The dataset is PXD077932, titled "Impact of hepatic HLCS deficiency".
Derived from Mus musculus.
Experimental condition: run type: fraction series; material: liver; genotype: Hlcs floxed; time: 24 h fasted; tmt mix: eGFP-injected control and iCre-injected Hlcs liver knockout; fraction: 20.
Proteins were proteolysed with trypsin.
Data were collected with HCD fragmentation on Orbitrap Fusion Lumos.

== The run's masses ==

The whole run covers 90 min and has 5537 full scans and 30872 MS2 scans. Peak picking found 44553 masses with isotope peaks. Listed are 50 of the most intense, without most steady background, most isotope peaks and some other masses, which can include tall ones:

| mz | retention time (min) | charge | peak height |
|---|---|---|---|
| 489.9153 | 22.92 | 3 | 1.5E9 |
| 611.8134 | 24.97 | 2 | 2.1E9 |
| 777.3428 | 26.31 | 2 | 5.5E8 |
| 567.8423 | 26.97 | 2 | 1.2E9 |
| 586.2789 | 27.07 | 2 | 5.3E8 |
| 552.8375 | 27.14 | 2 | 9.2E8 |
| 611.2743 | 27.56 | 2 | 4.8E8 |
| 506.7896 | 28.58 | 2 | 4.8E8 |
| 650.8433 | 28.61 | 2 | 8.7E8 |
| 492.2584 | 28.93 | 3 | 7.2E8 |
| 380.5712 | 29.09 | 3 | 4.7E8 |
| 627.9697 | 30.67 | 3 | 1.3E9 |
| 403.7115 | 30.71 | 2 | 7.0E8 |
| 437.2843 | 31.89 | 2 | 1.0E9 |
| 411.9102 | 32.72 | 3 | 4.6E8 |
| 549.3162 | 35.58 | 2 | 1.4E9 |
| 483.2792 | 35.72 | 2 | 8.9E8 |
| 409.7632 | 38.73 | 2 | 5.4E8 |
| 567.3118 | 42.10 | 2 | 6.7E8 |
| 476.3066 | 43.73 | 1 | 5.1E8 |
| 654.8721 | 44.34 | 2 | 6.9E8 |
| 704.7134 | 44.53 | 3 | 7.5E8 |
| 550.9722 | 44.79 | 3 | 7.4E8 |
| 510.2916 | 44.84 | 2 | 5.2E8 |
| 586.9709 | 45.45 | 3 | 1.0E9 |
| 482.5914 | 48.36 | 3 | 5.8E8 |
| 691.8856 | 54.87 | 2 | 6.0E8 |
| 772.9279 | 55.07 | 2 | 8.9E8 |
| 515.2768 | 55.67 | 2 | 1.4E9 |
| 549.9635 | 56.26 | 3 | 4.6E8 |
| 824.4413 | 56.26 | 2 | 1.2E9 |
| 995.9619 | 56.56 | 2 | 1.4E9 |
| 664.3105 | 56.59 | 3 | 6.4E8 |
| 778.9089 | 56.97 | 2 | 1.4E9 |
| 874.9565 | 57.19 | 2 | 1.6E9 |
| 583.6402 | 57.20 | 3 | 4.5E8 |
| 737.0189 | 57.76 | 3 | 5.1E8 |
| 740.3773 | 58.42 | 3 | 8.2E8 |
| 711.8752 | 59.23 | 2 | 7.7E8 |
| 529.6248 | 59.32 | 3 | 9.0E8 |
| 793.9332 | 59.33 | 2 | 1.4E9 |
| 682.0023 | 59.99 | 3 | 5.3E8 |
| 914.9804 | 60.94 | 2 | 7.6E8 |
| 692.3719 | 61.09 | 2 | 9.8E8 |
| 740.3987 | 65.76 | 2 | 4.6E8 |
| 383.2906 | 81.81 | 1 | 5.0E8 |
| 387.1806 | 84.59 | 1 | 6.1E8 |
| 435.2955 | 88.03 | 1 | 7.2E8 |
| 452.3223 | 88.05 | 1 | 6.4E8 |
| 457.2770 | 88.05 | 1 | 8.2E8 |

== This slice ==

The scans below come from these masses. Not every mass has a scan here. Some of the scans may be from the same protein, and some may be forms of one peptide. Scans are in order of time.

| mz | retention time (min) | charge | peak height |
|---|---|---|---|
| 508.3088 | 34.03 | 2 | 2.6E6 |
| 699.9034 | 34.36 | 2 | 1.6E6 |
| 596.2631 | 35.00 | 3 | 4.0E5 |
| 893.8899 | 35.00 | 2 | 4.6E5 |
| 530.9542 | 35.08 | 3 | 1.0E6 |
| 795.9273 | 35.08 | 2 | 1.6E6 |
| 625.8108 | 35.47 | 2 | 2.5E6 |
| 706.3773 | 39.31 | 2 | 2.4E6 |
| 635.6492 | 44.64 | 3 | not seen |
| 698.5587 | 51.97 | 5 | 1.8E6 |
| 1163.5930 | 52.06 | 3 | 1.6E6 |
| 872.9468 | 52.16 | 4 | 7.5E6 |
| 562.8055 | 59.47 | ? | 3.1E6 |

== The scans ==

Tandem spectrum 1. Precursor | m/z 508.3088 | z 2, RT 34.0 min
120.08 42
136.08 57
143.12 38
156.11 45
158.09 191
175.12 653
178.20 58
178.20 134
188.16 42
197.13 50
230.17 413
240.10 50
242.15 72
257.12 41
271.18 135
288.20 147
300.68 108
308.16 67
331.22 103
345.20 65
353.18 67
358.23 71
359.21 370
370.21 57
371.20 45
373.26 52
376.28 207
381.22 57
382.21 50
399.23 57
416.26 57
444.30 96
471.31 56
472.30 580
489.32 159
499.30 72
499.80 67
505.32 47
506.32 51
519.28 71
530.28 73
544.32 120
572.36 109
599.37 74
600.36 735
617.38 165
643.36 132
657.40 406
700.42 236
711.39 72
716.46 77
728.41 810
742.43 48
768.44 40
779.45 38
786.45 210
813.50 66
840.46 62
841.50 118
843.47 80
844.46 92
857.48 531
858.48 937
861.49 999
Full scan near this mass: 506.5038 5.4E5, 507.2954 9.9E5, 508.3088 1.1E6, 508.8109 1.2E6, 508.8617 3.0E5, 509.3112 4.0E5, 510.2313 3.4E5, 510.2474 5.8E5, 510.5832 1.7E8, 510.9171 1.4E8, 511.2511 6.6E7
Leading candidate: (+229.16)-EIGAQLR
Confidence: confident
Other contenders: none close
From: Bcl-2-binding component 3 (Bbc3, Q99ML1)
Identified fragments: 158.09 (y1-NH3) | 175.12 (y1) | 230.17 (cleaved tag) | 242.15 (internal-QL) | 257.12 (internal-GAQ) | 271.18 (y2-NH3) | 288.20 (y2) | 331.22 (a1) | 359.21 (b1) | 370.21 (internal-IGAQ) | 399.23 (y3-NH3) | 416.26 (y3) | 444.30 (a2) | 472.30 (b2) | 499.30 (precursor-H2O^2+) | 499.80 (precursor-NH3^2+) | 544.32 (y5) | 572.36 (a4) | 600.36 (b4) | 657.40 (y6) | 700.42 (a5) | 711.39 (b5-NH3) | 728.41 (b5) | 813.50 (a6) | 841.50 (b6)

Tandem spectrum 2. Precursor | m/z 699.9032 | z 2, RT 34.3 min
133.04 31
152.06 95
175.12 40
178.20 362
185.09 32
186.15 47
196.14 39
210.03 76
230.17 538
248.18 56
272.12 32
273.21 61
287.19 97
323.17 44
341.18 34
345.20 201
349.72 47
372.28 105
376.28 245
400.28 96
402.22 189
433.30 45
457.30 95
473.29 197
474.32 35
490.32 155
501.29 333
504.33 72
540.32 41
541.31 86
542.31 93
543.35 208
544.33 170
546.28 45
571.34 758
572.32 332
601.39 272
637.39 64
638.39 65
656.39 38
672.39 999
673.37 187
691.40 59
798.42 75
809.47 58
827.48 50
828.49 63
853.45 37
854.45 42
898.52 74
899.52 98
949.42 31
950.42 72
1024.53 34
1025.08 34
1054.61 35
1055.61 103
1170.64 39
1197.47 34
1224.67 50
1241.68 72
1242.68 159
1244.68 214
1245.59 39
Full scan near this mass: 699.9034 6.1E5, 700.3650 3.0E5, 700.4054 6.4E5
Leading candidate: (+229.16)-DGVAEPPQK(+229.16)
Confidence: confident
Other contenders: none close
From: Starch-binding domain-containing protein 1 (Stbd1, Q8C7E7)
Identified fragments: 230.17 (cleaved tag) | 323.17 (internal-PPQ) | 345.20 (b1) | 349.72 (y4^2+) | 376.28 (y1) | 402.22 (b2) | 473.29 (a3) | 501.29 (b3) | 504.33 (y2) | 544.33 (a4) | 572.32 (b4) | 601.39 (y3) | 798.42 (b6) | 809.47 (y5-H2O) | 827.48 (y5) | 898.52 (y6) | 1054.61 (y8)

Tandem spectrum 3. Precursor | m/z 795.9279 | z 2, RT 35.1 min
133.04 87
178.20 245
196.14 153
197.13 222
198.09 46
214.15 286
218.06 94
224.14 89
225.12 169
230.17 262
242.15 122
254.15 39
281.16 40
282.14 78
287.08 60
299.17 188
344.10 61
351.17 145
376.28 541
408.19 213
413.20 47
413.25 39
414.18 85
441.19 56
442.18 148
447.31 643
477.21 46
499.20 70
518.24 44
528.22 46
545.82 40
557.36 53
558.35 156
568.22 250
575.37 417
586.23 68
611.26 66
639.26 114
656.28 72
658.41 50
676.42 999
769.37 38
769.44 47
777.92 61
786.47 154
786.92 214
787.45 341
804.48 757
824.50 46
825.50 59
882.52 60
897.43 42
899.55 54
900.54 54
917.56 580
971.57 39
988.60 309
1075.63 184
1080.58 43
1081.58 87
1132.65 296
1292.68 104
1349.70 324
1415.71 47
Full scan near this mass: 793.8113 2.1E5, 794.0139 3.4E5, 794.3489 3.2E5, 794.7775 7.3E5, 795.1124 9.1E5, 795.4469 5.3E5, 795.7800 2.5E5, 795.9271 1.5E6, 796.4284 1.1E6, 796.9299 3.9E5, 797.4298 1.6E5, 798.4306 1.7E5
Leading candidate: QLGC(+57.02)GSALQTQAK(+229.16)
Confidence: confident
Other contenders: none close
From: Scavenger receptor cysteine-rich type 1 protein M130 (Cd163, Q2VLH6)
Identified fragments: 133.04 (imm(C(cam))) | 214.15 (a2) | 218.06 (internal-GC(+57.02)) | 224.14 (b2-H2O) | 225.12 (b2-NH3) | 230.17 (cleaved tag) | 242.15 (b2) | 281.16 (b3-H2O) | 282.14 (b3-NH3) | 299.17 (b3) | 376.28 (y1) | 441.19 (b4-H2O) | 442.18 (b4-NH3) | 447.31 (y2) | 499.20 (b5-NH3) | 557.36 (y3-H2O) | 558.35 (y3-NH3) | 575.37 (y3) | 586.23 (b6-NH3) | 656.28 (b7-H2O) | 658.41 (y4-H2O) | 676.42 (y4) | 769.37 (b8-H2O) | 786.47 (y5-H2O) | 786.92 (precursor-H2O^2+) | 787.45 (y5-NH3) | 804.48 (y5) | 897.43 (b9-H2O) | 899.55 (y6-H2O) | 900.54 (y6-NH3) | 917.56 (y6) | 971.57 (y7-NH3) | 988.60 (y7) | 1075.63 (y8) | 1132.65 (y9) | 1292.68 (y10) | 1349.70 (y11)

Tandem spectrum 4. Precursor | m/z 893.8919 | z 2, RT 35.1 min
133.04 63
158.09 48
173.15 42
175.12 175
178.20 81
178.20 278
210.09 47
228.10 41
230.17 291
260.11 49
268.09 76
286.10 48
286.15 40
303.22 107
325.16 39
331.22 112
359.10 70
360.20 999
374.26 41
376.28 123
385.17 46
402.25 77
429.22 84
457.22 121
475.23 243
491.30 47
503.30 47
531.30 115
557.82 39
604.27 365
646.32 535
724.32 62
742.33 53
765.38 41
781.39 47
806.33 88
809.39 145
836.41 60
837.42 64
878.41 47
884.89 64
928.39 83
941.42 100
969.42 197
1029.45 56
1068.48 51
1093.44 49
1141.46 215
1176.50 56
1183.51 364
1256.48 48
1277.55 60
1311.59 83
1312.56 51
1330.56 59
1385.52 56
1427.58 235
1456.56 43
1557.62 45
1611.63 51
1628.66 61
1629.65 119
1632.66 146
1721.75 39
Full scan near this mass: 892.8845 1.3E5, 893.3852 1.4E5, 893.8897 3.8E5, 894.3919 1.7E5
Leading candidate: (+229.16)-TAEDYC(+57.02)VDEN(+0.98)GQR
Confidence: confident
Other contenders: none close
From: Long-chain-fatty-acid--CoA ligase 4 (Acsl4, Q9QUJ7)
Identified fragments: 133.04 (imm(C(cam))) | 158.09 (y1-NH3) | 175.12 (y1) | 230.17 (cleaved tag) | 260.11 (internal-C(+57.02)V) | 286.15 (y2-NH3) | 303.22 (a1) | 331.22 (b1) | 360.20 (y3) | 374.26 (a2) | 402.25 (b2) | 457.22 (y4-H2O) | 475.23 (y4) | 503.30 (a3) | 531.30 (b3) | 604.27 (y5) | 646.32 (b4) | 781.39 (a5) | 809.39 (b5) | 884.89 (precursor-H2O^2+) | 941.42 (a6) | 969.42 (b6) | 1068.48 (b7) | 1141.46 (y9) | 1183.51 (b8) | 1256.48 (y10) | 1312.56 (b9) | 1385.52 (y11) | 1427.58 (b10) | 1456.56 (y12)

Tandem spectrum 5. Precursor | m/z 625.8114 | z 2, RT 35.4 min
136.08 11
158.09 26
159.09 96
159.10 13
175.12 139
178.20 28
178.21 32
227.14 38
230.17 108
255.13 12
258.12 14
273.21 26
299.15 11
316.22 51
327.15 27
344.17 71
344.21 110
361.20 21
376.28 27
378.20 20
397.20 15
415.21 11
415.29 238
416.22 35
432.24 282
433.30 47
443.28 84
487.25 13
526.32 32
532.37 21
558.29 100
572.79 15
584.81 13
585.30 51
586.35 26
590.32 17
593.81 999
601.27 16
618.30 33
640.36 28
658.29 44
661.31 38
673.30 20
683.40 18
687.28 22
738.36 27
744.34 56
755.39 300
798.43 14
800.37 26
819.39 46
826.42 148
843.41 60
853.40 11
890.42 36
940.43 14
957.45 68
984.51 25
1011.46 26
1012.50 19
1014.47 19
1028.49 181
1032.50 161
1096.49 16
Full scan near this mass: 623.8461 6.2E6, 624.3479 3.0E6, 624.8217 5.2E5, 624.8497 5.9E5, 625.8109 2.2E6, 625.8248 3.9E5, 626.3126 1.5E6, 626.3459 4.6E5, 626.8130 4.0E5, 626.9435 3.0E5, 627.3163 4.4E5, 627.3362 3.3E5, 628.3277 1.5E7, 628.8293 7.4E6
Leading candidate: (+229.16)-NVM(+15.99)NDAWR
Confidence: confident
Other contenders: none close
From: Insulin-degrading enzyme (Ide, Q9JHR7)
Identified fragments: 158.09 (y1-NH3) | 159.09 (imm(W)) | 175.12 (y1) | 230.17 (cleaved tag) | 316.22 (a1) | 344.17 (y2-NH3) | 344.21 (b1) | 361.20 (y2) | 415.21 (y3-NH3) | 415.29 (a2) | 432.24 (y3) | 443.28 (b2) | 526.32 (b3-CH4SO) | 590.32 (b3) | 593.81 (precursor-CH4SO^2+) | 640.36 (b4-CH4SO) | 661.31 (y5) | 744.34 (y6-CH4SO) | 755.39 (b5-CH4SO) | 819.39 (b5) | 826.42 (b6-CH4SO) | 843.41 (y7-CH4SO) | 890.42 (b6) | 1012.50 (b7-CH4SO)

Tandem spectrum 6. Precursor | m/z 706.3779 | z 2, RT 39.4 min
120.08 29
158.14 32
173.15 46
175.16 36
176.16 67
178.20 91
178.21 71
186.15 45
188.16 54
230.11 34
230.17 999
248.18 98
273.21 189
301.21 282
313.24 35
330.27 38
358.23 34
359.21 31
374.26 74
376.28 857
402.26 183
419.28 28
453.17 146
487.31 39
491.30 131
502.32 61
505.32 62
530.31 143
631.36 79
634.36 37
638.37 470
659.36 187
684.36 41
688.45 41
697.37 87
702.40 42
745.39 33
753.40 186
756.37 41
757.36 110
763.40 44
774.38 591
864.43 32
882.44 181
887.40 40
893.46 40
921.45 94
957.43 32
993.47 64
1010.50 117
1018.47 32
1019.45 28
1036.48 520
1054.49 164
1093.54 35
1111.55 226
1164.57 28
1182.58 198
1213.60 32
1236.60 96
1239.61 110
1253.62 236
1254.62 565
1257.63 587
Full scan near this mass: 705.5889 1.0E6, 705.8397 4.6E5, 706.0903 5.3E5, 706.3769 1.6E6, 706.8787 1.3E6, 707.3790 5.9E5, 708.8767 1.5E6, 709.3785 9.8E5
Leading candidate: (+229.16)-ATQEDFDK(+229.16)
Confidence: confident
Other contenders: none close
From: Engulfment and cell motility protein 3 (Elmo3, Q8BYZ7)
Identified fragments: 120.08 (imm(F)) | 230.11 (internal-TQ) | 230.17 (cleaved tag) | 273.21 (a1) | 301.21 (b1) | 374.26 (a2) | 376.28 (y1) | 402.26 (b2) | 491.30 (y2) | 502.32 (a3) | 530.31 (b3) | 631.36 (a4) | 638.37 (y3) | 659.36 (b4) | 697.37 (precursor-H2O^2+) | 753.40 (y4) | 756.37 (b5-H2O) | 757.36 (b5-NH3) | 774.38 (b5) | 864.43 (y5-H2O) | 882.44 (y5) | 893.46 (a6) | 921.45 (b6) | 993.47 (y6-NH3) | 1010.50 (y6) | 1018.47 (b7-H2O) | 1019.45 (b7-NH3) | 1036.48 (b7) | 1093.54 (y7-H2O) | 1111.55 (y7)

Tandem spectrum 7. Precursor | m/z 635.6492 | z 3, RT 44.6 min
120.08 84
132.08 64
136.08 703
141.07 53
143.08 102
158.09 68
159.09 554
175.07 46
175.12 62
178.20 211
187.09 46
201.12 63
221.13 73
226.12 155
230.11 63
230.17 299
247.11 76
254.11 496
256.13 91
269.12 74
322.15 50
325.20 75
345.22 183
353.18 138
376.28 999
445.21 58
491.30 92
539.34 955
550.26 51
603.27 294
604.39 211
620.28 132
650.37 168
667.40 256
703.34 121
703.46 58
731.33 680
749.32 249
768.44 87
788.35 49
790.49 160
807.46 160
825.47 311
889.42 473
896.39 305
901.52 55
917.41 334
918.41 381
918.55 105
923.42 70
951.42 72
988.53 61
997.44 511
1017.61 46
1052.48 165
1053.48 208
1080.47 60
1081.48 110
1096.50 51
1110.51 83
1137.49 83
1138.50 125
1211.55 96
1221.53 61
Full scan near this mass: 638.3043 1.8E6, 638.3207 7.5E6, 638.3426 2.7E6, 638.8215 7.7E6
Leading candidate: TDRTEQWYGTQYK(+229.16)
Confidence: confident
Other contenders: none close
From: Insulin-degrading enzyme (Ide, Q9JHR7)
Identified fragments: 136.08 (imm(Y)) | 159.09 (imm(W)) | 230.11 (internal-TQ) | 230.17 (cleaved tag) | 376.28 (y1) | 539.34 (y2) | 603.27 (b5) | 650.37 (y3-NH3) | 667.40 (y3) | 703.34 (a6) | 731.33 (b6) | 768.44 (y4) | 807.46 (y5-H2O) | 825.47 (y5) | 889.42 (a7) | 917.41 (b7) | 918.41 (b7 13C) | 988.53 (y6) | 1052.48 (a8) | 1053.48 (a8 13C) | 1080.47 (b8) | 1137.49 (b9)

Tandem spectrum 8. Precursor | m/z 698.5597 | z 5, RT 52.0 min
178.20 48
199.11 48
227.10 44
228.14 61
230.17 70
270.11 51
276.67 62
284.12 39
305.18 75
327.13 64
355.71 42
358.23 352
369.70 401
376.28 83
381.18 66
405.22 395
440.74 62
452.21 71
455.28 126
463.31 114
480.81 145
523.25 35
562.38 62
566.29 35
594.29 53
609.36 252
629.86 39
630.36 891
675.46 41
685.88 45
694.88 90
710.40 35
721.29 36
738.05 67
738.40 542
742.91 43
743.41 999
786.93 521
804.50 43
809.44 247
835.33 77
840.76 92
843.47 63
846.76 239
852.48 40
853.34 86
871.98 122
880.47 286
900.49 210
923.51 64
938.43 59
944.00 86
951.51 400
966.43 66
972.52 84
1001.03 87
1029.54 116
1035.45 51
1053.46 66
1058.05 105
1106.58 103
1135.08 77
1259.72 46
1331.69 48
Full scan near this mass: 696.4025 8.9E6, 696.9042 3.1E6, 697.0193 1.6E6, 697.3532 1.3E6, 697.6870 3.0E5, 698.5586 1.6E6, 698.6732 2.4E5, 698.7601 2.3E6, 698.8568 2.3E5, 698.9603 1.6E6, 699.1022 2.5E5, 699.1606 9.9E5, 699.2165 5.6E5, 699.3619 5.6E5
Leading candidate: (+229.16)-GAPPGEAAAPGDGPGGGGSGGLSPEPSDRELVSK(+229.16)
Confidence: confident
Other contenders: none close
From: Starch-binding domain-containing protein 1 (Stbd1, Q8C7E7)
Identified fragments: 199.11 (internal-PE-CO) | 227.10 (internal-PE) | 230.17 (cleaved tag) | 270.11 (internal-PGD) | 284.12 (internal-PGE) | 327.13 (internal-PGDG) | 358.23 (b2) | 376.28 (y1) | 381.18 (internal-PPGE) | 452.21 (internal-PPGEA) | 455.28 (b3) | 463.31 (y2) | 480.81 (y6^2+) | 523.25 (internal-PPGEAA) | 562.38 (y3) | 609.36 (b5) | 630.36 (y9^2+) | 675.46 (y4) | 685.88 (y10-H2O^2+) | 694.88 (y10^2+) | 710.40 (a6) | 738.05 (y21^3+) | 738.40 (b6) | 743.41 (y11^2+) | 786.93 (y12^2+) | 804.50 (y5) | 809.44 (b7) | 843.47 (y13^2+) | 846.76 (y25^3+) | 852.48 (a8) | 871.98 (y14^2+) | 880.47 (b8) | 900.49 (y15^2+) | 923.51 (a9) | 944.00 (y16^2+) | 951.51 (b9) | 972.52 (y17^2+) | 1001.03 (y18^2+) | 1029.54 (y19^2+) | 1058.05 (y20^2+) | 1106.58 (y21^2+) | 1135.08 (y22^2+) | 1259.72 (y9)

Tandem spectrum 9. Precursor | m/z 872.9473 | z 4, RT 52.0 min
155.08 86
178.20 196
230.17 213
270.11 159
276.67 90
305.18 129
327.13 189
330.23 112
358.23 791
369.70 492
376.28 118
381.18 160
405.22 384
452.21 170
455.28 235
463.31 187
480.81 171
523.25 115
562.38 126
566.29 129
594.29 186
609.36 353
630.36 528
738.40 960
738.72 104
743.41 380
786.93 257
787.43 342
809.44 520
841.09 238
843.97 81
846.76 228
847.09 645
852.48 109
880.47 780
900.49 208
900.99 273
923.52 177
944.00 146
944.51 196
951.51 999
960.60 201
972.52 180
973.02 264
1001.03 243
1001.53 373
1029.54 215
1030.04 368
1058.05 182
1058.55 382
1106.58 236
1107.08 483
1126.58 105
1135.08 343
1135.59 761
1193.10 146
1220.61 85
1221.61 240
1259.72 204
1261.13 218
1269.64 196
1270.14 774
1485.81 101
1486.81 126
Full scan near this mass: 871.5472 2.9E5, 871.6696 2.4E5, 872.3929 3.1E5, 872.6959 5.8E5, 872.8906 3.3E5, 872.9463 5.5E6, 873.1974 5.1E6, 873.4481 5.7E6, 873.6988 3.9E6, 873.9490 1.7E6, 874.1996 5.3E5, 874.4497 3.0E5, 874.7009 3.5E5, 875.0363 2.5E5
Same neutral mass as scan 8, in a different charge state and at about the same time. Recurring here: scan 8's y16^2+, y17^2+, y18^2+, y19^2+, y20^2+, y21^2+, y22^2+ and y25^3+.
Leading candidate: (+229.16)-GAPPGEAAAPGDGPGGGGSGGLSPEPSDRELVSK(+229.16)
Confidence: confident
Other contenders: none close
From: Starch-binding domain-containing protein 1 (Stbd1, Q8C7E7)
Identified fragments: 155.08 (internal-PG) | 230.17 (cleaved tag) | 270.11 (internal-PGD) | 327.13 (internal-PGDG) | 330.23 (a2) | 358.23 (b2) | 376.28 (y1) | 381.18 (internal-PPGE) | 452.21 (internal-PPGEA) | 455.28 (b3) | 463.31 (y2) | 480.81 (y6^2+) | 523.25 (internal-PPGEAA) | 562.38 (y3) | 609.36 (b5) | 630.36 (y9^2+) | 738.40 (b6) | 743.41 (y11^2+) | 786.93 (y12^2+) | 787.43 (y12^2+ 13C) | 809.44 (b7) | 846.76 (y25^3+) | 847.09 (y25^3+ 13C) | 852.48 (a8) | 880.47 (b8) | 900.49 (y15^2+) | 900.99 (y15^2+ 13C) | 923.52 (a9) | 944.00 (y16^2+) | 944.51 (y16^2+ 13C) | 951.51 (b9) | 960.60 (y6) | 972.52 (y17^2+) | 973.02 (y17^2+ 13C) | 1001.03 (y18^2+) | 1001.53 (y18^2+ 13C) | 1029.54 (y19^2+) | 1030.04 (y19^2+ 13C) | 1058.05 (y20^2+) | 1058.55 (y20^2+ 13C) | 1106.58 (y21^2+) | 1107.08 (y21^2+ 13C) | 1126.58 (y22-NH3^2+) | 1135.08 (y22^2+) | 1135.59 (y22^2+ 13C) | 1220.61 (b12) | 1259.72 (y9) | 1261.13 (y25-NH3^2+) | 1269.64 (y25^2+) | 1485.81 (y11) | 1486.81 (y11 13C)

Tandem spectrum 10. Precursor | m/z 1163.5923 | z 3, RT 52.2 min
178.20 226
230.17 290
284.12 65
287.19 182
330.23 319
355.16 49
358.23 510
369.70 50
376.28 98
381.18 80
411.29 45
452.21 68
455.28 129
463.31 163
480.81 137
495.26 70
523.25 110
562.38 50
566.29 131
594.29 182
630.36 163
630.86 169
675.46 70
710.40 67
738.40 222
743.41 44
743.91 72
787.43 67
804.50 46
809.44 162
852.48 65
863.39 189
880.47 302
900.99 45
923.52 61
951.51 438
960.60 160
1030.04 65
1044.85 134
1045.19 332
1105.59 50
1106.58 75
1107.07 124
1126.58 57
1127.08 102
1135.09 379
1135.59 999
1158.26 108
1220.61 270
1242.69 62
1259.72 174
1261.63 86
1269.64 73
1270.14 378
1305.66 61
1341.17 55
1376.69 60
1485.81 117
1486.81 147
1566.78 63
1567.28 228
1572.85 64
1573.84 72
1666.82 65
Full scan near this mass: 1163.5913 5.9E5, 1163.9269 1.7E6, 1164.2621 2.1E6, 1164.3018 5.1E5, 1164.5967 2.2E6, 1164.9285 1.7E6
Same neutral mass as scan 9, at another charge and at about the same time. Shared peaks include scan 9's y6^2+, y9, y9^2+, y11, y11^2+, y21^2+, y22^2+ and y25^2+.
Leading candidate: (+229.16)-GAPPGEAAAPGDGPGGGGSGGLSPEPSDRELVSK(+229.16)
Confidence: confident
Other contenders: none close
From: Starch-binding domain-containing protein 1 (Stbd1, Q8C7E7)
Identified fragments: 230.17 (cleaved tag) | 284.12 (internal-PGE) | 287.19 (b1) | 330.23 (a2) | 355.16 (internal-PGEA) | 358.23 (b2) | 376.28 (y1) | 381.18 (internal-PPGE) | 452.21 (internal-PPGEA) | 455.28 (b3) | 463.31 (y2) | 480.81 (y6^2+) | 523.25 (internal-PPGEAA) | 562.38 (y3) | 630.36 (y9^2+) | 630.86 (y9^2+ 13C) | 675.46 (y4) | 710.40 (a6) | 738.40 (b6) | 743.41 (y11^2+) | 743.91 (y11^2+ 13C) | 804.50 (y5) | 809.44 (b7) | 852.48 (a8) | 880.47 (b8) | 923.52 (a9) | 951.51 (b9) | 960.60 (y6) | 1105.59 (b11) | 1106.58 (y21^2+) | 1107.07 (y21^2+ 13C) | 1126.58 (y22-NH3^2+) | 1127.08 (y22-NH3^2+ 13C) | 1135.09 (y22^2+) | 1135.59 (y22^2+ 13C) | 1220.61 (b12) | 1242.69 (y9-NH3) | 1259.72 (y9) | 1269.64 (y25^2+) | 1485.81 (y11) | 1486.81 (y11 13C) | 1572.85 (y12) | 1573.84 (y12 13C)

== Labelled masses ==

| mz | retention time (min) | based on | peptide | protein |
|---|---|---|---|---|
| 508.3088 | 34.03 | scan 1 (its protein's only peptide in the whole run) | (+229.16)-EIGAQLR | Bbc3 (rests on one peptide) |
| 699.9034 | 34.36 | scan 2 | (+229.16)-DGVAEPPQK(+229.16) | Stbd1 |
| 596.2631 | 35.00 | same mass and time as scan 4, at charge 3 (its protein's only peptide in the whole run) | (+229.16)-TAEDYC(+57.02)VDEN(+0.98)GQR | Acsl4 (rests on one peptide) |
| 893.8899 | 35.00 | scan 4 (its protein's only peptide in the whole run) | (+229.16)-TAEDYC(+57.02)VDEN(+0.98)GQR | Acsl4 (rests on one peptide) |
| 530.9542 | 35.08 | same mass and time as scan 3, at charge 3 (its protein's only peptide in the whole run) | QLGC(+57.02)GSALQTQAK(+229.16) | Cd163 (rests on one peptide) |
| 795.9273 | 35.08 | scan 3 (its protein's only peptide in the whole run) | QLGC(+57.02)GSALQTQAK(+229.16) | Cd163 (rests on one peptide) |
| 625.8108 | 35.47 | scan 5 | (+229.16)-NVM(+15.99)NDAWR | Ide |
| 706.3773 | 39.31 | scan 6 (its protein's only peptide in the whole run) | (+229.16)-ATQEDFDK(+229.16) | Elmo3 (rests on one peptide) |
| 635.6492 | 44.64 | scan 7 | TDRTEQWYGTQYK(+229.16) | Ide |
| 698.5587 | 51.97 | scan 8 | (+229.16)-GAPPGEAAAPGDGPGGGGSGGLSPEPSDRELVSK(+229.16) | Stbd1 |
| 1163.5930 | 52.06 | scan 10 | (+229.16)-GAPPGEAAAPGDGPGGGGSGGLSPEPSDRELVSK(+229.16) | Stbd1 |
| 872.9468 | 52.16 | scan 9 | (+229.16)-GAPPGEAAAPGDGPGGGGSGGLSPEPSDRELVSK(+229.16) | Stbd1 |
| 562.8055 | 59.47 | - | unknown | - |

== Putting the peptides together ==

- Scans 2, 8, 9 and 10: 2 peptides of Starch-binding domain-containing protein 1 (Stbd1, Q8C7E7). These scans cover residues 33-75 of its 338 residues.
- Scans 5 and 7: 2 peptides of Insulin-degrading enzyme (Ide, Q9JHR7). These scans cover residues 193-200 and 489-501 of its 1019 residues.